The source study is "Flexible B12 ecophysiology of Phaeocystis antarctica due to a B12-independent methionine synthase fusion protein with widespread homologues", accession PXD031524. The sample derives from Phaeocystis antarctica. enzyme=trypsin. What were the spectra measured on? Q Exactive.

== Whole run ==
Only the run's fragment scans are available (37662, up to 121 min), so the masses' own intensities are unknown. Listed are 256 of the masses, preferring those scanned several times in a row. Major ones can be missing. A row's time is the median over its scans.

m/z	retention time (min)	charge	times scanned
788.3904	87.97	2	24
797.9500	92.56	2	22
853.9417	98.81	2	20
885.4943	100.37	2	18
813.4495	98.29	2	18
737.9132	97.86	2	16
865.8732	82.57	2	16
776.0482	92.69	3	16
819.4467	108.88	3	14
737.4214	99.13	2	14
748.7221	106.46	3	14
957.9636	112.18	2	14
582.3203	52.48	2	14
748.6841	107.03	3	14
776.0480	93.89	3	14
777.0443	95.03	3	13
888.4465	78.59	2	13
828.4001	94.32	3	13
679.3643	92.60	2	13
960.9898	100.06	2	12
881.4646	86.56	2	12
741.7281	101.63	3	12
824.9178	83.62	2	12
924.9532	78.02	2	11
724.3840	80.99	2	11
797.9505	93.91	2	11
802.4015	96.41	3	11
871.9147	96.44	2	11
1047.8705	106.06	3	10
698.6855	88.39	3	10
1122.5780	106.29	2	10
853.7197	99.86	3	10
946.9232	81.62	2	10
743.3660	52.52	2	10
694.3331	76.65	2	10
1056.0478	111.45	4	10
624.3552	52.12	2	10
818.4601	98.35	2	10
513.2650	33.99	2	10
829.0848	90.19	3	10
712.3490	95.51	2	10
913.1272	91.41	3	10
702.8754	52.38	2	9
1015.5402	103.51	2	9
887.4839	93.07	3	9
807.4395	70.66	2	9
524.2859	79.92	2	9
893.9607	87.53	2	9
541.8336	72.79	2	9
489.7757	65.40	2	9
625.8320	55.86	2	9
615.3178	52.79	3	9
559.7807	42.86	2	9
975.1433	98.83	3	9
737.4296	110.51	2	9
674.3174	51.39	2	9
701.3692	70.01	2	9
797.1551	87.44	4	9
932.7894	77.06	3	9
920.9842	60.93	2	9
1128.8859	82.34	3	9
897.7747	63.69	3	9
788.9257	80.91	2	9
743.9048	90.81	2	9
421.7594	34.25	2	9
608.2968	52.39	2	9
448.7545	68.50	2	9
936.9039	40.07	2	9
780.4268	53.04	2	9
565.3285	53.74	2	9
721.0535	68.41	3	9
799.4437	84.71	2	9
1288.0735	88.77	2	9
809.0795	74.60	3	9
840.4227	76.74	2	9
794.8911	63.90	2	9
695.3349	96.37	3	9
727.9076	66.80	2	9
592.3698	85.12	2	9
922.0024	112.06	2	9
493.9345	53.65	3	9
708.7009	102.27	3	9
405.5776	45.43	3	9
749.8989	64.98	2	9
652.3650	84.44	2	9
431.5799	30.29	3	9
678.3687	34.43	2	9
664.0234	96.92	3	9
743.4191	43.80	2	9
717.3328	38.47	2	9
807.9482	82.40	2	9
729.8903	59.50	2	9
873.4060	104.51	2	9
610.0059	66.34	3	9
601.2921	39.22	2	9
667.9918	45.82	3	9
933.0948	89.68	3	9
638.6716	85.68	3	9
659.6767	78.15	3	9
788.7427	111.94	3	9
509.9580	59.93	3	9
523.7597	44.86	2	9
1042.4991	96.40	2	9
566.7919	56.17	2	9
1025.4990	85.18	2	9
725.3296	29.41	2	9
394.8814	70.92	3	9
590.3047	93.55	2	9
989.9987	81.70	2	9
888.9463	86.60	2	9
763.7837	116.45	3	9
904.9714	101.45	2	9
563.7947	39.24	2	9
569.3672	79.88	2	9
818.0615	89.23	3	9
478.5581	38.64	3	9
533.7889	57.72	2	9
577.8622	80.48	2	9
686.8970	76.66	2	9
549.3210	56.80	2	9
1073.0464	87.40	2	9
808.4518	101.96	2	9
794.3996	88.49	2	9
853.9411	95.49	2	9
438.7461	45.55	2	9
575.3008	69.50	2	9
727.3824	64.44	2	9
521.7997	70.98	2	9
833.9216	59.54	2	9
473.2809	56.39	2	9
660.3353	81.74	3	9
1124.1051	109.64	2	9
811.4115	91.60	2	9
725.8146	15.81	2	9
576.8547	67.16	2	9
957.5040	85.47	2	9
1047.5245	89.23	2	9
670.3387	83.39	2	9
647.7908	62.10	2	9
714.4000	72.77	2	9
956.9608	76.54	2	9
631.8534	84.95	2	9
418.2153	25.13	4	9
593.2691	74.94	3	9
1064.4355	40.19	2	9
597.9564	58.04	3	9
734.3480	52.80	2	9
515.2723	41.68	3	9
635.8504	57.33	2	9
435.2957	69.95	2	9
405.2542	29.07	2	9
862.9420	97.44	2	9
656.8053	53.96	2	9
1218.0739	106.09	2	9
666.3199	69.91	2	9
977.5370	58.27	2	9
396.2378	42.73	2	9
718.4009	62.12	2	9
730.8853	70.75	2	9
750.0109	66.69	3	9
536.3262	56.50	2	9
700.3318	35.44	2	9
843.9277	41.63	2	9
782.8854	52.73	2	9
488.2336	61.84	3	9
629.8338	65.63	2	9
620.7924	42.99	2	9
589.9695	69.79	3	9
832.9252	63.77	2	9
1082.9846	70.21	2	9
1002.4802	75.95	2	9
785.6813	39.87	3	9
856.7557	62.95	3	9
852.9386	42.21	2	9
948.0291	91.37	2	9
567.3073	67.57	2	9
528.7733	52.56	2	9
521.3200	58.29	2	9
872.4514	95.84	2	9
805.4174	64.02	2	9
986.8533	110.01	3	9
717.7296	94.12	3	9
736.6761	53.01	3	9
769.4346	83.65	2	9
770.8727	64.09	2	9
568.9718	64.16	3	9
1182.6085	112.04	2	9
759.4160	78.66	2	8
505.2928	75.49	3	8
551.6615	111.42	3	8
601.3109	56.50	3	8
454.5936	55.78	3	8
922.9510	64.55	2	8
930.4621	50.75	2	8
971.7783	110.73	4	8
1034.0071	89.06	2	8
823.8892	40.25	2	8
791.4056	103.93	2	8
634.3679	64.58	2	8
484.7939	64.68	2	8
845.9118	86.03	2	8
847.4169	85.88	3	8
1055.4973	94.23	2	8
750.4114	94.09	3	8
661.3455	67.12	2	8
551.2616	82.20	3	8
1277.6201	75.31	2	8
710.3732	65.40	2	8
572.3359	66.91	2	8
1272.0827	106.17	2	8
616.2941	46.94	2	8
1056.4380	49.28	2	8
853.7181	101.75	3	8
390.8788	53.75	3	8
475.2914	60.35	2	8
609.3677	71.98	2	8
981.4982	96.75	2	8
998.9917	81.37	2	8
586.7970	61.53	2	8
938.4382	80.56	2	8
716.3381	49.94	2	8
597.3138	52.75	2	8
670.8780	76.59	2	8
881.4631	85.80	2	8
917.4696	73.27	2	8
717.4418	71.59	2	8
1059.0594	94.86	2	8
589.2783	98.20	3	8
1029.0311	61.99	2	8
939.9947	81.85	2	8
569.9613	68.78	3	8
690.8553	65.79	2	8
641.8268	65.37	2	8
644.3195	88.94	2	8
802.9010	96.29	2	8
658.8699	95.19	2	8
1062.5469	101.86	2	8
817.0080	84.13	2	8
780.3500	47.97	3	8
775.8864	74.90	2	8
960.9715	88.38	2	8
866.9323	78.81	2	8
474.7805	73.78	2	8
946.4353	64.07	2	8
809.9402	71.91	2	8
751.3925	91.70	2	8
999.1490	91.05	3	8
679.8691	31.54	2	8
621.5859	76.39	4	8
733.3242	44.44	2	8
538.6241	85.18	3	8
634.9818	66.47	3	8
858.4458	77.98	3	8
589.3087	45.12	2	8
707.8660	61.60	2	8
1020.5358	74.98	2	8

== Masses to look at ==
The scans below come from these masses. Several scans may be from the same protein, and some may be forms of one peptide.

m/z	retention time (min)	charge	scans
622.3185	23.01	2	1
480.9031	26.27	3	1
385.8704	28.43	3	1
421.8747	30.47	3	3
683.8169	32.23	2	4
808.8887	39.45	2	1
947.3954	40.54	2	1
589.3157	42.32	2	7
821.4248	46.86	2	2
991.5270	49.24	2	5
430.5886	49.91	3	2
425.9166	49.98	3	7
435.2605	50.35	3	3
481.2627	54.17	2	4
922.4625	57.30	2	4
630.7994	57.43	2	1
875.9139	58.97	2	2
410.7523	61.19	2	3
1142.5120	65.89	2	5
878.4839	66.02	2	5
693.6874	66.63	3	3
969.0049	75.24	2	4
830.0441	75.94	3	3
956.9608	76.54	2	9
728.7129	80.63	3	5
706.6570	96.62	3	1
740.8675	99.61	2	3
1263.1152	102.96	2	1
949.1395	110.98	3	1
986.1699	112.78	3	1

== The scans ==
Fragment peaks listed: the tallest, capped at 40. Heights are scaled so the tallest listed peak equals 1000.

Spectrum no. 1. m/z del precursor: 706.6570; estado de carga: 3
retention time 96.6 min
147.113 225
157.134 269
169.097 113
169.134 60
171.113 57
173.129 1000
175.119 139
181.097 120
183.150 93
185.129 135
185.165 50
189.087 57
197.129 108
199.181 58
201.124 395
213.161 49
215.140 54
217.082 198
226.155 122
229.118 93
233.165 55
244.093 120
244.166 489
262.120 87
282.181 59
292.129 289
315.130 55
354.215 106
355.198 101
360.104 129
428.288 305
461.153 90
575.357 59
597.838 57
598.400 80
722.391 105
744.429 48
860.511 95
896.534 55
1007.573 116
Interpreted peaks: 147.113 (y1), 428.288 (y4), 575.357 (y5), 722.391 (y6), 185.129 (b2), 157.134 (a2)
Plausible peptides: {"ALFNEAMDDM[+15.9949]ELM[+15.9949]FPAIK": "weak", "ALFNEAM[+15.9949]DDMELM[+15.9949]FPAIK": "weak"}
Protein: C2 domain-containing protein (PANT1444_LOCUS6956, A0A7S0HGU0)

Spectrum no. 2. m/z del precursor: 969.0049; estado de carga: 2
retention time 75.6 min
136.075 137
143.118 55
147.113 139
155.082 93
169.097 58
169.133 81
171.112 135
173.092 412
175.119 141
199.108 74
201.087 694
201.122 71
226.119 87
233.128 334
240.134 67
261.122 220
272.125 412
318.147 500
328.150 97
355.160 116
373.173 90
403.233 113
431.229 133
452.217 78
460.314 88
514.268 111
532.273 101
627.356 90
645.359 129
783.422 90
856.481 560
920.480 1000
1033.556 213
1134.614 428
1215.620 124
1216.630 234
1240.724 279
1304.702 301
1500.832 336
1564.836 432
Interpreted peaks: 147.113 (y1), 460.314 (y4), 920.480 (y8), 1033.556 (y9), 1134.614 (y10), 1304.702 (y12), 1564.836 (y14), 201.087 (b2), 272.125 (b3), 373.173 (b4), 856.481 (y8-CH4SO), 1240.724 (y12-CH4SO), 1500.832 (y14-CH4SO), 355.160 (b4-H2O), 452.217 (b5-H2O), 173.092 (a2), 143.118 (internal GL-CO), 171.112 (internal GL), 199.108 (internal TP), 233.128 (internal PY-CO), 261.122 (internal PY), 318.147 (internal PYG), 431.229 (internal PYGL), 645.359 (internal PYGLTL), 136.075 (imm Y)
Plausible peptides: {"AEATPYGLTLPM[+15.9949]SETLVK": "very strong"}
Protein: Uncharacterized protein (PANT1444_LOCUS8815, A0A7S0EL18)

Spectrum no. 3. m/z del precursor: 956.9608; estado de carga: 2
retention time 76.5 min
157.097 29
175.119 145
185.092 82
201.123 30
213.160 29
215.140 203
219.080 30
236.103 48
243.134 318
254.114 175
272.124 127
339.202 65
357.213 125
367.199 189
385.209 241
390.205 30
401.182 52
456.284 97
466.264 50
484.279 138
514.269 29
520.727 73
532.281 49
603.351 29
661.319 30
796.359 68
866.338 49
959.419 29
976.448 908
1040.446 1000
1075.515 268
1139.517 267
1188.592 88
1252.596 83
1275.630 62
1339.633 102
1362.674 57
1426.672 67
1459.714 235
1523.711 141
Interpreted peaks: 175.119 (y1), 796.359 (y6), 1040.446 (y8), 520.727 (y8++), 1139.517 (y9), 1252.596 (y10), 1339.633 (y11), 1426.672 (y12), 1523.711 (y13), 243.134 (b2), 390.205 (b3), 661.319 (b6), 976.448 (y8-CH4SO), 1075.515 (y9-CH4SO), 1275.630 (y11-CH4SO), 1362.674 (y12-CH4SO), 1459.714 (y13-CH4SO), 215.140 (a2), 157.097 (internal PS-CO), 185.092 (internal PS), 201.123 (internal SI), 213.160 (internal IV), 254.114 (internal PSS-H2O), 272.124 (internal PSS), 385.209 (internal PSSI), 484.279 (internal PSSIV)
Plausible peptides: {"LEFPSSIVPM[+15.9949]YQNTDR": "very strong"}
Protein: C2 domain-containing protein (PANT1444_LOCUS6956, A0A7S0HGU0)

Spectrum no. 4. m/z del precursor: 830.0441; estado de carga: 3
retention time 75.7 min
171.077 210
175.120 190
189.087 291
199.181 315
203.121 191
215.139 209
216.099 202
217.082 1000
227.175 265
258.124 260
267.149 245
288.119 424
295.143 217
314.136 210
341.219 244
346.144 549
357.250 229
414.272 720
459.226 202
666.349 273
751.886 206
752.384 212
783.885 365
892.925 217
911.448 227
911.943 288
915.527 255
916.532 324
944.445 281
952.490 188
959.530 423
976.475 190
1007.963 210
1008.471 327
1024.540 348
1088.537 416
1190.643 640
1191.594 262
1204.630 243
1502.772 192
Interpreted peaks: 357.250 (y3), 959.530 (y8), 783.885 (y13++), 892.925 (y15++), 1007.963 (y17++), 217.082 (b2), 288.119 (b3), 1502.772 (y13-CH4SO), 751.886 (y13-CH4SO++), 189.087 (a2), 314.136 (internal PTD), 752.384 (y13-CH4SO++ isotope), 1008.471 (y17++ isotope)
Plausible peptides: {"TDAWETSMPTDFM[+15.9949]GPYREPLK": "strong"}
Protein: FAD-dependent oxidoreductase domain-containing protein 1 (PANT1444_LOCUS49, A0A7S0DV94)

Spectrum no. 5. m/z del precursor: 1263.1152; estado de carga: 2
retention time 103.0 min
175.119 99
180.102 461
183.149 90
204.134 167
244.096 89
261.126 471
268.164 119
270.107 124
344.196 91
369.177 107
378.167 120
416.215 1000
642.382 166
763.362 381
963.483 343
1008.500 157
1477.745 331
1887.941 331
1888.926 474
Interpreted peaks: 204.134 (y2), 416.215 (y4), 763.362 (y7), 963.483 (y9), 1887.941 (y19), 261.126 (b2), 344.196 (b3-CH4SO), 270.107 (internal PGD), 369.177 (internal PGDV), 378.167 (internal FET)
Plausible peptides: {"LM[+15.9949]FETPGDVSGEVLATVTM[+15.9949]VPDGK": "strong"}
Protein: C2 domain-containing protein (PANT1444_LOCUS6956, A0A7S0HGU0)

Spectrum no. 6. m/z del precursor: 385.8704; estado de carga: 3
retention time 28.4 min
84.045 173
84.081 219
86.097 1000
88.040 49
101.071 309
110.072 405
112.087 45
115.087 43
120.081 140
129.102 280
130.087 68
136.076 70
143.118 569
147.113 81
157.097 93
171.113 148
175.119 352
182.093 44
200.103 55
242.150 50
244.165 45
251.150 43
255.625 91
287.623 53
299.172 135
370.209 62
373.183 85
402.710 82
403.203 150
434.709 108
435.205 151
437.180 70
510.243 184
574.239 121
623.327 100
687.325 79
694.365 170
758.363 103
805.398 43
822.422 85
Interpreted peaks: 175.119 (y1), 437.180 (y3), 574.239 (y4), 287.623 (y4++), 687.325 (y5), 758.363 (y6), 157.097 (b2), 373.183 (y3-CH4SO), 510.243 (y4-CH4SO), 255.625 (y4-CH4SO++), 623.327 (y5-CH4SO), 694.365 (y6-CH4SO), 822.422 (y7-CH4SO), 434.709 (y7-H2O++), 435.205 (y7-NH3++), 129.102 (a2), 143.118 (internal GI-CO), 171.113 (internal GI), 200.103 (internal QA), 242.150 (internal IQ), 251.150 (internal LH), 299.172 (internal GIQ), 370.209 (internal GIQA), 84.045 (imm Q-NH3), 86.097 (imm L/I), 88.040 (imm D), 101.071 (imm Q), 110.072 (imm H), 112.087 (imm R-NH3)
Plausible peptides: {"VGIQALHM[+15.9949]DR": "very strong"}
Protein: Uncharacterized protein (PANT1444_LOCUS8815, A0A7S0EL18)

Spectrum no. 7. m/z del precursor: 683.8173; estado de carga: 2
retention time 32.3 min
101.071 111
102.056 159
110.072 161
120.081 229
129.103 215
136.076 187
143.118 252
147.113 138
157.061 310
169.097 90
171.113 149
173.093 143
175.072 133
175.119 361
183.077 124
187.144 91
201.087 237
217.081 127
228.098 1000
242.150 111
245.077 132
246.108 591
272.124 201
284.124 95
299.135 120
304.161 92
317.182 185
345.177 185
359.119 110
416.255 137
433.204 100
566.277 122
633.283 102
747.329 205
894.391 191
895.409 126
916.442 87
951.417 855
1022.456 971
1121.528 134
Interpreted peaks: 175.119 (y1), 304.161 (y2), 433.204 (y3), 633.283 (y5), 747.329 (y6), 894.391 (y7), 951.417 (y8), 1022.456 (y9), 1121.528 (y10), 175.072 (b2), 246.108 (b3), 345.177 (b4), 157.061 (b2-H2O), 228.098 (b3-H2O), 317.182 (a4), 143.118 (internal AV-CO), 171.113 (internal AV), 173.093 (internal AE-CO), 183.077 (internal AE-H2O), 201.087 (internal AE), 242.150 (internal AVA), 102.056 (imm E), 120.081 (imm F)
Plausible peptides: {"SSAVAGFNAEEER": "very strong"}
Protein: Uncharacterized protein (PANT1444_LOCUS8815, A0A7S0EL18)

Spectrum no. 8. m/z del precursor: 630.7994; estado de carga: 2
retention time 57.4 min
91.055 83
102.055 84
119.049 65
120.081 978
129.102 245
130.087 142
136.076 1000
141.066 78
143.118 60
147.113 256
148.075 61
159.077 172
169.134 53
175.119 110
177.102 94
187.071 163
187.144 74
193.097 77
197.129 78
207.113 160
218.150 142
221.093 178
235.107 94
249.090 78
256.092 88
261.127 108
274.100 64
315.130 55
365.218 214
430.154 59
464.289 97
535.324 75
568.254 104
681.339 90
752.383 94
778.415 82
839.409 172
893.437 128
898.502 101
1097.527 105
Interpreted peaks: 147.113 (y1), 218.150 (y2), 365.218 (y3), 464.289 (y4), 535.324 (y5), 778.415 (y7), 893.437 (y8), 1097.527 (y10), 221.093 (b2), 129.102 (y1-H2O), 130.087 (y1-NH3), 193.097 (a2), 315.130 (internal NEA), 430.154 (internal DNEA), 102.055 (imm E), 120.081 (imm F), 136.076 (imm Y)
Plausible peptides: {"YGFDNEAVFAK": "very strong"}
Protein: Uncharacterized protein (PANT1444_LOCUS8815, A0A7S0EL18)

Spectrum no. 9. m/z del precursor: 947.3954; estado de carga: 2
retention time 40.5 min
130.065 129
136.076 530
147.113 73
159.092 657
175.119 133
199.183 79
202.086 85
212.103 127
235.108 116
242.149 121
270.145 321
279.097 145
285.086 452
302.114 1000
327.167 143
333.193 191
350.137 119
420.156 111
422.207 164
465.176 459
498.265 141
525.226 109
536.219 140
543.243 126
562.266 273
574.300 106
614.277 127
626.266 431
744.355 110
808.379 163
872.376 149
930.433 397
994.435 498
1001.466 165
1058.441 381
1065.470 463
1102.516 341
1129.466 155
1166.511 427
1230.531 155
Interpreted peaks: 147.113 (y1), 626.266 (y5), 872.376 (y7), 1058.441 (y9), 1129.466 (y10), 1230.531 (y11), 302.114 (b2), 465.176 (b3), 536.219 (b4), 994.435 (y9-CH4SO), 1065.470 (y10-CH4SO), 235.108 (internal YA), 279.097 (internal DY), 350.137 (internal DYA), 136.076 (imm Y), 159.092 (imm W)
Plausible peptides: {"WDYAQTAGEM[+15.9949]VGMM[+31.9898]QK": "weak", "WDYAQTAGEM[+15.9949]VGM[+31.9898]MQK": "weak"}
Protein: C2 domain-containing protein (PANT1444_LOCUS6956, A0A7S0HGU0)

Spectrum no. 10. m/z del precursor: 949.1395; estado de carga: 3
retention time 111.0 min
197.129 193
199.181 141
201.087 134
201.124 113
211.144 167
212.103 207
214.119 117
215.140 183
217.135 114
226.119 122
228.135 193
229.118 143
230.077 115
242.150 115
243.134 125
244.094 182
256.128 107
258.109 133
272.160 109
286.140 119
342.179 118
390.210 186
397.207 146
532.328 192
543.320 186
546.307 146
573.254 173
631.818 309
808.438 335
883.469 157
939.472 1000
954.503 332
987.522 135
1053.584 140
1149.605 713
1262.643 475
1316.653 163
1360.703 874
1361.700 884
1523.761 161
Interpreted peaks: 532.328 (y4), 808.438 (y6), 939.472 (y7), 1149.605 (y9), 1360.703 (y11), 1523.761 (y12), 215.140 (b2), 573.254 (b5), 197.129 (b2-H2O), 1361.700 (y11 isotope)
Plausible peptides: {"TIDNELEDTYKYPNPIMEFPLFR": "strong"}
Protein: C2 domain-containing protein (PANT1444_LOCUS6956, A0A7S0HGU0)

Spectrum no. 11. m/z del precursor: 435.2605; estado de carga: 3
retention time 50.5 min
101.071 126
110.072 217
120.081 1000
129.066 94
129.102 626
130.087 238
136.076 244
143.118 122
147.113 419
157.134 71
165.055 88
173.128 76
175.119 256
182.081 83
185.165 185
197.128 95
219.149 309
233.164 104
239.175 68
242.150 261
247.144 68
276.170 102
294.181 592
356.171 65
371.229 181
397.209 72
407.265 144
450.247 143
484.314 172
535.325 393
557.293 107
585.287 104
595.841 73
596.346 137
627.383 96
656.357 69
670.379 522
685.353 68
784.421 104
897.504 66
Interpreted peaks: 147.113 (y1), 294.181 (y2), 407.265 (y3), 535.325 (y5), 595.841 (y11++), 484.314 (b4), 670.379 (b6), 897.504 (b9), 129.102 (y1-H2O), 130.087 (y1-NH3), 276.170 (y2-H2O), 185.165 (a2), 101.071 (internal GA-CO), 129.066 (internal GA), 242.150 (internal GAI), 371.229 (internal VK[+28.0313]D), 120.081 (imm F)
Plausible peptides: {"IVK[+28.0313]DEGVGAIFK": "strong"}
Protein: ADP/ATP translocase (PANT1444_LOCUS9932, A0A7S0HHP4)

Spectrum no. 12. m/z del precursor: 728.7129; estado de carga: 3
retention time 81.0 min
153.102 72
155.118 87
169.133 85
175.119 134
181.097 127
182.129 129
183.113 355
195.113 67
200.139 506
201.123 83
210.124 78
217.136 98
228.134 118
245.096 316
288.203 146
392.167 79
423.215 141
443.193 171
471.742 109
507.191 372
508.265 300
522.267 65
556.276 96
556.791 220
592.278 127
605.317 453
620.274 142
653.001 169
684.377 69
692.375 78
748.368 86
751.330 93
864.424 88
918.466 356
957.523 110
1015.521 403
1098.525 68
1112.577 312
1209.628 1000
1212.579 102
Interpreted peaks: 175.119 (y1), 288.203 (y2), 692.375 (y5), 918.466 (y7), 1015.521 (y8), 508.265 (y8++), 1112.577 (y9), 556.791 (y9++), 1209.628 (y10), 605.317 (y10++), 653.001 (y16+++), 228.134 (b2), 210.124 (b2-H2O), 200.139 (a2), 195.113 (internal PP), 245.096 (internal PM[+15.9949]), 392.167 (internal PM[+15.9949]F), 507.191 (internal PM[+15.9949]FD), 620.274 (internal PM[+15.9949]FDI), 748.368 (internal PM[+15.9949]FDIK)
Plausible peptides: {"QVPM[+15.9949]FDIKPPPPEQFELR": "strong"}
Protein: C2 domain-containing protein (PANT1444_LOCUS6956, A0A7S0HGU0)

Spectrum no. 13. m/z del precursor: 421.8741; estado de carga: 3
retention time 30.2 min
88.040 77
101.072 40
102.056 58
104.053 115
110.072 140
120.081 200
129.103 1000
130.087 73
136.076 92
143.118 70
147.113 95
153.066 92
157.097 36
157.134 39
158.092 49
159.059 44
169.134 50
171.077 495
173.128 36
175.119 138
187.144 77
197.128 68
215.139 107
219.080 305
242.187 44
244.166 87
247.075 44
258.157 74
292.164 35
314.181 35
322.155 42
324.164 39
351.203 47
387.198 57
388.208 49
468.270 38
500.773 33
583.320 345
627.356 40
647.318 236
Interpreted peaks: 175.119 (y1), 322.155 (y2), 647.318 (y5), 324.164 (y5++), 388.208 (y6++), 247.075 (b2), 158.092 (y1-NH3), 258.157 (y2-CH4SO), 153.066 (y2-NH3++), 387.198 (y3-CH4SO), 583.320 (y5-CH4SO), 292.164 (y5-CH4SO++), 88.040 (a1), 219.080 (a2), 102.056 (imm E), 104.053 (imm M)
Plausible peptides: {"DMQ[+0.9840]LKPVEM[+15.9949]R": "strong"}
Protein: C2 domain-containing protein (PANT1444_LOCUS6956, A0A7S0HGU0)

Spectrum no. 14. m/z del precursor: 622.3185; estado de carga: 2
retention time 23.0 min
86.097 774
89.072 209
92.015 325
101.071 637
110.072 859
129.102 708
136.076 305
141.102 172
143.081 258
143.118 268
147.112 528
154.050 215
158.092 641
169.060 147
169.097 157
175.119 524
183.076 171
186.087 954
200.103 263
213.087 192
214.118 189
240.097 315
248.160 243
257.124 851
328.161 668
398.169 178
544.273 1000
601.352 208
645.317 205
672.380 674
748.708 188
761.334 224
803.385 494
Interpreted peaks: 147.112 (y1), 544.273 (y5), 645.317 (y6), 803.385 (y8), 186.087 (b2), 257.124 (b3), 328.161 (b4), 129.102 (y1-H2O), 169.060 (b2-NH3), 240.097 (b3-NH3), 158.092 (a2), 143.081 (internal AA), 214.118 (internal AAA), 398.169 (internal PGNE), 86.097 (imm L/I)
Plausible peptides: {"NAAALSATPGNEK": "very strong"}
Protein: C2 domain-containing protein (PANT1444_LOCUS6956, A0A7S0HGU0)

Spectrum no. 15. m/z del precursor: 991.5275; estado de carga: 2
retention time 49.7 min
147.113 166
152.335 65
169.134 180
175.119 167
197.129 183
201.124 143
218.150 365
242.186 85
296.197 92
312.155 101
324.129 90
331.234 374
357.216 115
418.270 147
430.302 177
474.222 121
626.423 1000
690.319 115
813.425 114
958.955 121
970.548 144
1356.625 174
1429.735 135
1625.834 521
Interpreted peaks: 147.113 (y1), 218.150 (y2), 331.234 (y3), 430.302 (y4), 626.423 (y6), 970.548 (y10), 1429.735 (y14), 1625.834 (y16), 813.425 (y16++), 357.216 (b3), 1356.625 (b13), 201.124 (a2), 169.134 (internal PV-CO), 197.129 (internal PV), 242.186 (internal LK), 296.197 (internal PVV), 312.155 (internal PVD)
Plausible peptides: {"DLKPVDTENGTADPVVLAK": "strong"}
Protein: C2 domain-containing protein (PANT1444_LOCUS6956, A0A7S0HGU0)

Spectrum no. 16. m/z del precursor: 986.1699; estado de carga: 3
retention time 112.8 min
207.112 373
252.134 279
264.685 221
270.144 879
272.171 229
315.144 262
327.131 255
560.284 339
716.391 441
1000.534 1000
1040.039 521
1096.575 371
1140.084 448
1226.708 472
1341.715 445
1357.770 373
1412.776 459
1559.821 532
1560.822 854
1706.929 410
Interpreted peaks: 560.284 (y5), 716.391 (y6), 1000.534 (y9), 1226.708 (y11), 1341.715 (y12), 1412.776 (y13), 1559.821 (y14), 1706.929 (y15), 1040.039 (y19++), 1096.575 (y20++), 1140.084 (y21++), 270.144 (b3-H2O), 1560.822 (y14 isotope)
Plausible peptides: {"LSSFGDASLGDSLFFADLLNAVRPGC[+57.0215]VK": "strong"}
Protein: Calponin-homology (CH) domain-containing protein (PANT1444_LOCUS3009, A0A7S0HBS6)

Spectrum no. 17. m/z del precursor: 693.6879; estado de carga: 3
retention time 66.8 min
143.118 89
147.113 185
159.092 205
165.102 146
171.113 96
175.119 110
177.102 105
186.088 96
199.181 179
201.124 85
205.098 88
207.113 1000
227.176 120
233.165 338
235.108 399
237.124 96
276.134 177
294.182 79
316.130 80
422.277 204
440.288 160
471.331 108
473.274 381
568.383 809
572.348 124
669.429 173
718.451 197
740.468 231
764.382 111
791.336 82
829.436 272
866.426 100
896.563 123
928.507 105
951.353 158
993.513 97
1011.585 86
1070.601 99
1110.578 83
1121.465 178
Interpreted peaks: 147.113 (y1), 718.451 (y6), 993.513 (y8), 233.165 (a2)
Plausible peptides: {"FLPAKDEN[+0.9840]GLC[+57.0215]DPYIVVK": "weak"}
Protein: C2 domain-containing protein (PANT1444_LOCUS6956, A0A7S0HGU0), if the peptide is right

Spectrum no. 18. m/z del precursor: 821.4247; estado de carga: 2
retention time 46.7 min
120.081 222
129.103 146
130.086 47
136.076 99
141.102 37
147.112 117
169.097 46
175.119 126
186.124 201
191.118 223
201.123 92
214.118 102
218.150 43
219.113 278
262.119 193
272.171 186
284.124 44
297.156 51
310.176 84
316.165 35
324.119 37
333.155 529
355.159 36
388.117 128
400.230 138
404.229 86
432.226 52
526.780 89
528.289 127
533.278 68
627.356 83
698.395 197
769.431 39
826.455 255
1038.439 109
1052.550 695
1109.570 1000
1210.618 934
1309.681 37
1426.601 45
Interpreted peaks: 175.119 (y1), 272.171 (y2), 400.230 (y4), 528.289 (y5), 627.356 (y6), 698.395 (y7), 769.431 (y8), 826.455 (y9), 1052.550 (y11), 526.780 (y11++), 1109.570 (y12), 1210.618 (y13), 1309.681 (y14), 219.113 (b2), 333.155 (b3), 432.226 (b4), 533.278 (b5), 191.118 (a2), 404.229 (a4), 141.102 (internal AP-CO), 169.097 (internal AP), 186.124 (internal NV-CO), 201.123 (internal VT), 214.118 (internal NV), 262.119 (internal FN), 284.124 (internal GPE), 355.159 (internal PEGA), 120.081 (imm F)
Plausible peptides: {"AFNVTGPEGAAVQGAPR": "very strong"}
Protein: CSD domain-containing protein (PANT1444_LOCUS17702, A0A7S0HXI1)

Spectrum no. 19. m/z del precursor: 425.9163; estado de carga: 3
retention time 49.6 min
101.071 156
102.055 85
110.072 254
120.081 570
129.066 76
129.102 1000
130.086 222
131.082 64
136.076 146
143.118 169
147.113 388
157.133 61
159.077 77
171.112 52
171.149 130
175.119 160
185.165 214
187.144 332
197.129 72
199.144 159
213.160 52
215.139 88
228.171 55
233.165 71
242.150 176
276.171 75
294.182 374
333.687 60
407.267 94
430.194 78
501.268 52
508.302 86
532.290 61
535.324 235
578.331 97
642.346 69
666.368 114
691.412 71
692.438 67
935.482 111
Compared with scan 11, this peptide measures about 28.03 Da lighter. The peaks in common include scan 11's y1, y2, y3 and y5. Moved by the same mass: that scan's b6 to 642.346.
Interpreted peaks: 147.113 (y1), 294.182 (y2), 407.267 (y3), 535.324 (y5), 691.412 (y7), 935.482 (y9), 532.290 (y10++), 213.160 (b2), 642.346 (b6), 129.102 (y1-H2O), 130.086 (y1-NH3), 276.171 (y2-H2O), 185.165 (a2), 242.150 (internal GAI), 430.194 (internal KDEG), 102.055 (imm E), 120.081 (imm F)
Plausible peptides: {"IVKDEGVGAIFK": "very strong"}
Protein: ADP/ATP translocase (PANT1444_LOCUS9932, A0A7S0HHP4)

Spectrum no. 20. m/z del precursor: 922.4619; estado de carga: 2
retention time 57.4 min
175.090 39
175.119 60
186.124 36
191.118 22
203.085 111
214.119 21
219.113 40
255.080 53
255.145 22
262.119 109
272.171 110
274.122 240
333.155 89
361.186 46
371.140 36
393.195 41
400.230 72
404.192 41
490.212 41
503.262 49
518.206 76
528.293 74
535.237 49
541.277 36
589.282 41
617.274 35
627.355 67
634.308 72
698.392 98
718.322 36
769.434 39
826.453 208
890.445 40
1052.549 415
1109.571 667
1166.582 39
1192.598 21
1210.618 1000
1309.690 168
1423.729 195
Against scan 18, the neutral mass is about 202.07 Da heavier. Recurring here: that scan's y6, y7, y8, y9, y11, y12, y13 and y14. Shifted by that mass: that scan's b3 to 535.237 (b5 here), b4 to 634.308 (b6 here).
Interpreted peaks: 175.119 (y1), 272.171 (y2), 400.230 (y4), 528.293 (y5), 627.355 (y6), 698.392 (y7), 769.434 (y8), 826.453 (y9), 1052.549 (y11), 1109.571 (y12), 1210.618 (y13), 1309.690 (y14), 1423.729 (y15), 203.085 (b2), 274.122 (b3), 535.237 (b5), 634.308 (b6), 255.145 (y2-NH3), 1192.598 (y13-H2O), 518.206 (b5-NH3), 617.274 (b6-NH3), 718.322 (b7-NH3), 175.090 (a2), 186.124 (internal NV-CO), 191.118 (internal AF-CO), 214.119 (internal NV), 219.113 (internal AF), 262.119 (internal FN), 333.155 (internal AFN), 361.186 (internal FNV), 404.192 (internal AAFN)
Plausible peptides: {"MAAFNVTGPEGAAVQGAPR": "very strong"}
Protein: CSD domain-containing protein (PANT1444_LOCUS17702, A0A7S0HXI1)

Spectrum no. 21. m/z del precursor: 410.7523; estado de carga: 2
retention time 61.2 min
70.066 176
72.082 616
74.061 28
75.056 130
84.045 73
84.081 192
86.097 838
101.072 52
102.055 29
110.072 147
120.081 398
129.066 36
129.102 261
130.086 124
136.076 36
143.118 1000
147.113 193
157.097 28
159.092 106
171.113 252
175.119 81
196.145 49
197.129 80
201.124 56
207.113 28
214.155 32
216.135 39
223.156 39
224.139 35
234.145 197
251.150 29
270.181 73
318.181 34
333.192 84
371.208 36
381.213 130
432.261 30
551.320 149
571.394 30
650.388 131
Interpreted peaks: 147.113 (y1), 234.145 (y2), 381.213 (y3), 551.320 (y5), 650.388 (y6), 171.113 (b2), 270.181 (b3), 129.102 (y1-H2O), 130.086 (y1-NH3), 216.135 (y2-H2O), 143.118 (a2), 157.097 (internal VG), 318.181 (internal GLF), 72.082 (imm V), 84.081 (imm K-NH3), 86.097 (imm L/I), 120.081 (imm F)
Plausible peptides: {"GIVGLFSK": "very strong"}
Protein: ADP/ATP translocase (PANT1444_LOCUS9932, A0A7S0HHP4)

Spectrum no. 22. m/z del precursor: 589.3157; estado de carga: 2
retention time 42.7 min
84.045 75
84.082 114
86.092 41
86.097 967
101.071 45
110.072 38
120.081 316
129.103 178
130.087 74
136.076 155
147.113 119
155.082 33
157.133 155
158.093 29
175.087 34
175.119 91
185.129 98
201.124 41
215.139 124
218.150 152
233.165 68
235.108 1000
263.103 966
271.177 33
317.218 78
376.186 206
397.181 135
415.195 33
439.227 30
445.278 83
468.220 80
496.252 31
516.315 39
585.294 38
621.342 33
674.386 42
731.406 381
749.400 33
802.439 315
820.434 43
Interpreted peaks: 147.113 (y1), 218.150 (y2), 317.218 (y3), 445.278 (y5), 516.315 (y6), 674.386 (y8), 731.406 (y9), 802.439 (y10), 263.103 (b2), 376.186 (b3), 129.103 (y1-H2O), 130.087 (y1-NH3), 201.124 (y2-NH3), 235.108 (a2), 157.133 (internal LA-CO), 185.129 (internal LA), 84.082 (imm K-NH3), 86.097 (imm L/I), 120.081 (imm F)
Plausible peptides: {"DFLAGGTAGAVAK": "very strong"}
Protein: ADP/ATP translocase (PANT1444_LOCUS9932, A0A7S0HHP4)

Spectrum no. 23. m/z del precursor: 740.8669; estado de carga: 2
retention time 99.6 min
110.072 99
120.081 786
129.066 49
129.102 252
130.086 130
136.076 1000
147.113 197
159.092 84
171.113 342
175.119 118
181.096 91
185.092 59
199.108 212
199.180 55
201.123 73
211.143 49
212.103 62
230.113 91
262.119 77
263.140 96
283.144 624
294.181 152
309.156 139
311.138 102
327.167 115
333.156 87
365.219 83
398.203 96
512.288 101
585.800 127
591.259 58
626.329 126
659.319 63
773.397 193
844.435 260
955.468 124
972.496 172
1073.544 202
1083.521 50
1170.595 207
Interpreted peaks: 147.113 (y1), 294.181 (y2), 365.219 (y3), 512.288 (y4), 626.329 (y5), 773.397 (y6), 844.435 (y7), 972.496 (y8), 1073.544 (y9), 1170.595 (y10), 585.800 (y10++), 311.138 (b2), 129.102 (y1-H2O), 130.086 (y1-NH3), 955.468 (y8-NH3), 283.144 (a2), 171.113 (internal PT-CO), 181.096 (internal PT-H2O), 199.108 (internal PT), 212.103 (internal TQ-H2O), 230.113 (internal TQ), 262.119 (internal FN), 309.156 (internal PTQ-H2O), 327.167 (internal PTQ), 333.156 (internal AFN), 398.203 (internal PTQA), 659.319 (internal PTQAFN), 120.081 (imm F), 136.076 (imm Y)
Plausible peptides: {"YFPTQAFNFAFK": "very strong"}
Protein: ADP/ATP translocase (PANT1444_LOCUS9932, A0A7S0HHP4)

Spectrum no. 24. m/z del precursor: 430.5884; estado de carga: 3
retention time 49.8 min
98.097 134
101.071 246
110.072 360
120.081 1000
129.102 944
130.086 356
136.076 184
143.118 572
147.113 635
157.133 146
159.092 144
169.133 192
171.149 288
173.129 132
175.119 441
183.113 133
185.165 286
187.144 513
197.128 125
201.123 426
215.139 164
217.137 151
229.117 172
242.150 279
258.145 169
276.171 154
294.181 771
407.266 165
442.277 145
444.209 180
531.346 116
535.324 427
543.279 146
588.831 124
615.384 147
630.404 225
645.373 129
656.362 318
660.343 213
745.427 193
Interpreted peaks: 147.113 (y1), 294.181 (y2), 407.266 (y3), 535.324 (y5), 588.831 (y11++), 656.362 (b6), 129.102 (y1-H2O), 130.086 (y1-NH3), 276.171 (y2-H2O), 169.133 (b3-H2O++), 185.165 (a2), 645.373 (p++), 242.150 (internal GAI), 444.209 (internal K[+14.0157]DEG), 120.081 (imm F)
Plausible peptides: {"IVK[+14.0157]DEGVGAIFK": "very weak", "IVKD[+14.0157]EGVGAIFK": "very weak", "IVKDE[+14.0157]GVGAIFK": "very weak"}
Protein: ADP/ATP translocase (PANT1444_LOCUS9932, A0A7S0HHP4)

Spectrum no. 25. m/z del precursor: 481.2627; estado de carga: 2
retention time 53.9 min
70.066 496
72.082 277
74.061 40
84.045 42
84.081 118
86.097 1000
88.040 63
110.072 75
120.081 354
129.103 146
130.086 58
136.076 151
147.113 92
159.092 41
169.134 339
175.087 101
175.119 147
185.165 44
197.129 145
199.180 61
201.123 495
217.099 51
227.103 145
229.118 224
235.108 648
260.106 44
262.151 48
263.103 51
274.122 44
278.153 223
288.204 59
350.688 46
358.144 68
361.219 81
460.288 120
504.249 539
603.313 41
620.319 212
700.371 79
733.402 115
Interpreted peaks: 175.119 (y1), 262.151 (y2), 361.219 (y3), 460.288 (y4), 620.319 (y5), 733.402 (y6), 229.118 (b2), 700.371 (b6), 88.040 (a1), 201.123 (a2), 260.106 (internal C[+57.0215]V), 274.122 (internal LC[+57.0215]), 72.082 (imm V), 86.097 (imm L/I)
Plausible peptides: {"DLLC[+57.0215]VVSR": "very strong"}
Protein: Uncharacterized protein (PANT1444_LOCUS8815, A0A7S0EL18)

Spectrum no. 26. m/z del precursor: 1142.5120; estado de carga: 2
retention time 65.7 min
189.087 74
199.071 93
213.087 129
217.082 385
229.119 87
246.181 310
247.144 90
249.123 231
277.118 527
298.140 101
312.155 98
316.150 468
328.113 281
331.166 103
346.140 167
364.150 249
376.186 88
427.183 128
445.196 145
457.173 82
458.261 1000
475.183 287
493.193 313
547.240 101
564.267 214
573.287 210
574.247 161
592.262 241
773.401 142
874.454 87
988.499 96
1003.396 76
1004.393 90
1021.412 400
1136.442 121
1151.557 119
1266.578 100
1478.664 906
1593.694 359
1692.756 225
Interpreted peaks: 246.181 (y2), 458.261 (y4), 573.287 (y5), 773.401 (y7), 874.454 (y8), 988.499 (y9), 1151.557 (y10), 1266.578 (y11), 1478.664 (y13), 1593.694 (y14), 1692.756 (y15), 277.118 (b2), 364.150 (b3), 493.193 (b4), 592.262 (b5), 346.140 (b3-H2O), 475.183 (b4-H2O), 574.247 (b5-H2O), 249.123 (a2), 564.267 (a5), 189.087 (internal TS), 199.071 (internal ES-H2O), 213.087 (internal DP), 217.082 (internal ES), 229.119 (internal EV), 298.140 (internal SEV-H2O), 312.155 (internal VDP), 316.150 (internal SEV), 328.113 (internal DPD), 427.183 (internal VDPD), 445.196 (internal ESEV)
Plausible peptides: {"FESEVVDPDDYNTSLDPDVK": "very strong"}
Protein: FAD-dependent oxidoreductase domain-containing protein 1 (PANT1444_LOCUS49, A0A7S0DV94)

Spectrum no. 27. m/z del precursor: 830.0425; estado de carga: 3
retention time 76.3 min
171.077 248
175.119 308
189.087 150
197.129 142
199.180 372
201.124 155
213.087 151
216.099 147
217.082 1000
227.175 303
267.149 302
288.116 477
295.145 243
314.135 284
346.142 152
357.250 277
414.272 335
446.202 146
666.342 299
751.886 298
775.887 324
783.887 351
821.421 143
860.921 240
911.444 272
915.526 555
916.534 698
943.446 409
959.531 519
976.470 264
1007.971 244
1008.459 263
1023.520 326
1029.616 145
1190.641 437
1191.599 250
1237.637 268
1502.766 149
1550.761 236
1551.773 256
The same precursor as scan 4. A modification may sit on another residue here, which would move the fragments between the two sites. Shared peaks include that scan's b2, b3, y3, y8 and y17++.
Interpreted peaks: 357.250 (y3), 959.531 (y8), 1237.637 (y10), 1550.761 (y13), 775.887 (y13++), 943.446 (y16++), 1007.971 (y17++), 217.082 (b2), 288.116 (b3), 911.444 (y16-CH4SO++), 189.087 (a2), 314.135 (internal PTD), 346.142 (internal M[+15.9949]PT), 1551.773 (y13 isotope)
Plausible peptides: {"TDAWETSM[+15.9949]PTDFMGPYREPLK": "strong"}
Protein: FAD-dependent oxidoreductase domain-containing protein 1 (PANT1444_LOCUS49, A0A7S0DV94)

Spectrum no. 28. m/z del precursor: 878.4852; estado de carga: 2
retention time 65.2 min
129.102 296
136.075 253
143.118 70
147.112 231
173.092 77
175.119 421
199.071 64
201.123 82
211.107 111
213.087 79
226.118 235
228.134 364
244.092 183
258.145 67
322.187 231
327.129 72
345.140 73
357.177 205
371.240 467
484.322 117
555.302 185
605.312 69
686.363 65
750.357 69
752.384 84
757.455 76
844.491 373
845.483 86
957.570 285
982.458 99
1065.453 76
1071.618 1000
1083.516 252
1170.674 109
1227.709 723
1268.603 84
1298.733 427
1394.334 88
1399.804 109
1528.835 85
Interpreted peaks: 175.119 (y1), 371.240 (y3), 484.322 (y4), 757.455 (y7), 844.491 (y8), 957.570 (y9), 1071.618 (y10), 1170.674 (y11), 1227.709 (y12), 1298.733 (y13), 1399.804 (y14), 1528.835 (y15), 228.134 (b2), 357.177 (b3), 211.107 (b2-NH3), 1083.516 (b11-NH3), 173.092 (internal TA), 201.123 (internal LS), 244.092 (internal NE), 327.129 (internal NET-H2O), 345.140 (internal NET)
Plausible peptides: {"LNETAGVNLSTTALPVR": "very strong"}
Protein: FAD-dependent oxidoreductase domain-containing protein 1 (PANT1444_LOCUS49, A0A7S0DV94)

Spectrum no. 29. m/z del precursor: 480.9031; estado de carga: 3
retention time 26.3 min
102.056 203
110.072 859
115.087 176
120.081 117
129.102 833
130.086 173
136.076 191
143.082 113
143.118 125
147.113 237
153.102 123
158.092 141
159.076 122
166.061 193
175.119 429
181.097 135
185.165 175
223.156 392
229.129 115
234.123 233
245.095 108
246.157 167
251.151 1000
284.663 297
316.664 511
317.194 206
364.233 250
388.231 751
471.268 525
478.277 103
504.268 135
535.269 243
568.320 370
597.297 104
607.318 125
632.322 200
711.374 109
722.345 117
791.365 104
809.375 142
Interpreted peaks: 175.119 (y1), 246.157 (y2), 317.194 (y3), 388.231 (y4), 535.269 (y5), 632.322 (y6), 316.664 (y6++), 251.151 (b2), 364.233 (b3), 478.277 (b4), 607.318 (b5), 722.345 (b6), 809.375 (b7), 158.092 (y1-NH3), 229.129 (y2-NH3), 471.268 (y5-CH4SO), 568.320 (y6-CH4SO), 284.663 (y6-CH4SO++), 791.365 (b7-H2O), 223.156 (a2), 115.087 (internal AA-CO), 143.082 (internal AA), 245.095 (internal PM[+15.9949]), 102.056 (imm E), 110.072 (imm H)
Plausible peptides: {"LHINEDSPM[+15.9949]AAAR": "very strong"}
Protein: Uncharacterized protein (PANT1444_LOCUS14545, A0A7S0HRI2)

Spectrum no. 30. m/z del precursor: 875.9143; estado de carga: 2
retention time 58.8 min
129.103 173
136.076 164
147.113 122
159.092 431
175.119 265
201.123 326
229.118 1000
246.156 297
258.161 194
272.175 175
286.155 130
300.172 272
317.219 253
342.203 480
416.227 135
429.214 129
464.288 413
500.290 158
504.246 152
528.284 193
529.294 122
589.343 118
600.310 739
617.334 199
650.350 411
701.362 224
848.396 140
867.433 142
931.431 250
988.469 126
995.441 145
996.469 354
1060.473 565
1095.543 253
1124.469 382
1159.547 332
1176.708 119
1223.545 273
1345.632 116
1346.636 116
Interpreted peaks: 175.119 (y1), 246.156 (y2), 600.310 (y5), 701.362 (y6), 848.396 (y7), 995.441 (y8), 1124.469 (y9), 1223.545 (y10), 229.118 (b2), 342.203 (b3), 528.284 (b4), 931.431 (y8-CH4SO), 1060.473 (y9-CH4SO), 1159.547 (y10-CH4SO), 1345.632 (y11-CH4SO), 201.123 (a2), 500.290 (a4), 258.161 (internal WV-CO), 272.175 (internal LW-CO), 286.155 (internal WV), 300.172 (internal LW), 429.214 (internal ELW), 159.092 (imm W), 1346.636 (y11-CH4SO isotope)
Plausible peptides: {"VELWVEM[+15.9949]M[+15.9949]TPQEAR": "very strong"}
Protein: C2 domain-containing protein (PANT1444_LOCUS6956, A0A7S0HGU0)

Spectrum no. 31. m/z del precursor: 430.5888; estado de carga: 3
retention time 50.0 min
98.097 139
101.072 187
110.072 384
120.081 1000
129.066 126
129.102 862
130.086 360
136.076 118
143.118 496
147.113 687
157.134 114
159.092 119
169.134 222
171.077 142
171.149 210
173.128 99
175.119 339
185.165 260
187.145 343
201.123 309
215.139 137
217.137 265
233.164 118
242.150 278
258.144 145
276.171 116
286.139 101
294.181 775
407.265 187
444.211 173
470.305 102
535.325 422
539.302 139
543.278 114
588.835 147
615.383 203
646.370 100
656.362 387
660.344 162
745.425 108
Interpreted peaks: 147.113 (y1), 294.181 (y2), 407.265 (y3), 535.325 (y5), 539.302 (y10++), 588.835 (y11++), 656.362 (b6), 129.102 (y1-H2O), 130.086 (y1-NH3), 276.171 (y2-H2O), 169.134 (b3-H2O++), 185.165 (a2), 101.072 (internal GA-CO), 129.066 (internal GA), 242.150 (internal GAI), 258.144 (internal K[+14.0157]D), 286.139 (internal EGV), 444.211 (internal K[+14.0157]DEG), 120.081 (imm F)
Plausible peptides: {"IVK[+14.0157]DEGVGAIFK": "weak", "IVKD[+14.0157]EGVGAIFK": "very weak", "IVKDE[+14.0157]GVGAIFK": "very weak"}
Protein: ADP/ATP translocase (PANT1444_LOCUS9932, A0A7S0HHP4)

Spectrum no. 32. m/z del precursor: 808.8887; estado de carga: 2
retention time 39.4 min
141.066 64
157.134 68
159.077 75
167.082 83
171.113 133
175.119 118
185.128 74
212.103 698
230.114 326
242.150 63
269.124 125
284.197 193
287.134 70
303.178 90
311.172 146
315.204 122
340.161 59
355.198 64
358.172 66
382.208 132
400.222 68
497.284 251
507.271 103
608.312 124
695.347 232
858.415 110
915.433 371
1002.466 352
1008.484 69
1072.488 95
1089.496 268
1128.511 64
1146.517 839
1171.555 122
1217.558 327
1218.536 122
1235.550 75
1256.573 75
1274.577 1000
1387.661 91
Interpreted peaks: 175.119 (y1), 303.178 (y2), 507.271 (y4), 608.312 (y5), 695.347 (y6), 858.415 (y7), 915.433 (y8), 1002.466 (y9), 1089.496 (y10), 1146.517 (y11), 1217.558 (y12), 1274.577 (y13), 1387.661 (y14), 159.077 (b2), 230.114 (b3), 400.222 (b5), 1128.511 (y11-H2O), 1256.573 (y13-H2O), 141.066 (b2-H2O), 212.103 (b3-H2O), 382.208 (b5-H2O), 157.134 (internal AL-CO), 185.128 (internal AL), 242.150 (internal ALG)
Plausible peptides: {"ASALGAGSSGYSTGFQR": "very strong"}
Protein: FAD-dependent oxidoreductase domain-containing protein 1 (PANT1444_LOCUS49, A0A7S0DV94)
Apparently also in the isolation window: VALVYGQM[+15.9949]NEPPGAR/2 at m/z 809.41, with 171.113 (b2), 284.197 (b3), 497.284 (y5), 1072.488 (y10), 1235.550 (y11)

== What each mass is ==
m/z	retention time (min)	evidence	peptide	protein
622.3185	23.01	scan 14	NAAALSATPGNEK	C2 domain-containing protein (A0A7S0HGU0)
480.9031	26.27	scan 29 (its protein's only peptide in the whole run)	LHINEDSPM[+15.9949]AAAR	Uncharacterized protein (A0A7S0HRI2) (rests on one peptide)
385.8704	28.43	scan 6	VGIQALHM[+15.9949]DR	Uncharacterized protein (A0A7S0EL18)
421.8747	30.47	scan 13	DMQ[+0.9840]LKPVEM[+15.9949]R	C2 domain-containing protein (A0A7S0HGU0)
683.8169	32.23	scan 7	SSAVAGFNAEEER	Uncharacterized protein (A0A7S0EL18)
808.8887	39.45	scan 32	ASALGAGSSGYSTGFQR	FAD-dependent oxidoreductase domain-containing protein 1 (A0A7S0DV94)
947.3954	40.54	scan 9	WDYAQTAGEM[+15.9949]VGMM[+31.9898]QK (site uncertain)	C2 domain-containing protein (A0A7S0HGU0)
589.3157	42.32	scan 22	DFLAGGTAGAVAK	ADP/ATP translocase (A0A7S0HHP4)
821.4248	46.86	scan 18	AFNVTGPEGAAVQGAPR	CSD domain-containing protein (A0A7S0HXI1)
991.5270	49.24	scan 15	DLKPVDTENGTADPVVLAK	C2 domain-containing protein (A0A7S0HGU0)
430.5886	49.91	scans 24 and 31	IVK[+14.0157]DEGVGAIFK (site uncertain)	ADP/ATP translocase (A0A7S0HHP4)
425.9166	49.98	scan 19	IVKDEGVGAIFK	ADP/ATP translocase (A0A7S0HHP4)
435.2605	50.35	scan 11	IVK[+28.0313]DEGVGAIFK	ADP/ATP translocase (A0A7S0HHP4)
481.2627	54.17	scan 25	DLLC[+57.0215]VVSR	Uncharacterized protein (A0A7S0EL18)
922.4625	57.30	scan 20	MAAFNVTGPEGAAVQGAPR	CSD domain-containing protein (A0A7S0HXI1)
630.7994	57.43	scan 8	YGFDNEAVFAK	Uncharacterized protein (A0A7S0EL18)
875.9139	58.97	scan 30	VELWVEM[+15.9949]M[+15.9949]TPQEAR	C2 domain-containing protein (A0A7S0HGU0)
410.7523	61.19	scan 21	GIVGLFSK	ADP/ATP translocase (A0A7S0HHP4)
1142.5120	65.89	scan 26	FESEVVDPDDYNTSLDPDVK	FAD-dependent oxidoreductase domain-containing protein 1 (A0A7S0DV94)
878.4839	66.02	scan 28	LNETAGVNLSTTALPVR	FAD-dependent oxidoreductase domain-containing protein 1 (A0A7S0DV94)
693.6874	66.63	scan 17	FLPAKDEN[+0.9840]GLC[+57.0215]DPYIVVK (uncertain)	C2 domain-containing protein (A0A7S0HGU0), if the peptide is right
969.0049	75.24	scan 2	AEATPYGLTLPM[+15.9949]SETLVK	Uncharacterized protein (A0A7S0EL18)
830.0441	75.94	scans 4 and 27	TDAWETSMPTDFM[+15.9949]GPYREPLK	FAD-dependent oxidoreductase domain-containing protein 1 (A0A7S0DV94)
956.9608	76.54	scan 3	LEFPSSIVPM[+15.9949]YQNTDR	C2 domain-containing protein (A0A7S0HGU0)
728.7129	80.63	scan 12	QVPM[+15.9949]FDIKPPPPEQFELR	C2 domain-containing protein (A0A7S0HGU0)
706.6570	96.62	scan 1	ALFNEAMDDM[+15.9949]ELM[+15.9949]FPAIK (site uncertain)	C2 domain-containing protein (A0A7S0HGU0)
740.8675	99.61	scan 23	YFPTQAFNFAFK	ADP/ATP translocase (A0A7S0HHP4)
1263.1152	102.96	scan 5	LM[+15.9949]FETPGDVSGEVLATVTM[+15.9949]VPDGK	C2 domain-containing protein (A0A7S0HGU0)
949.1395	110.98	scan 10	TIDNELEDTYKYPNPIMEFPLFR	C2 domain-containing protein (A0A7S0HGU0)
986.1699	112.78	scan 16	LSSFGDASLGDSLFFADLLNAVRPGC[+57.0215]VK	Calponin-homology (CH) domain-containing protein (A0A7S0HBS6)

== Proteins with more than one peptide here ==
- Scans 1, 3, 5, 9, 10, 12, 13, 14, 15 and 30: 10 peptides of C2 domain-containing protein (PANT1444_LOCUS6956, A0A7S0HGU0). These scans cover residues 61-95, 508-525, 736-759, 966-988, 1131-1140, 1154-1185, 1232-1247 and 1265-1277 of its 1449 residues. Scan 17 may belong here too.
- Scans 2, 6, 7, 8 and 25: 5 peptides of Uncharacterized protein (PANT1444_LOCUS8815, A0A7S0EL18). These scans cover residues 50-62, 195-205, 311-328 and 639-656 of its 720 residues.
- Scans 4, 26, 27, 28 and 32: 4 peptides of FAD-dependent oxidoreductase domain-containing protein 1 (PANT1444_LOCUS49, A0A7S0DV94). These scans cover residues 67-83, 261-277, 324-343 and 419-439 of its 447 residues.
- Scans 11, 19, 21, 22, 23, 24 and 31: 4 peptides of ADP/ATP translocase (PANT1444_LOCUS9932, A0A7S0HHP4). These scans cover residues 59-71, 131-142, 256-263 and 311-322 of its 349 residues.
- Scans 18 and 20: 2 peptides of CSD domain-containing protein (PANT1444_LOCUS17702, A0A7S0HXI1). These scans cover residues 99-117 of its 133 residues.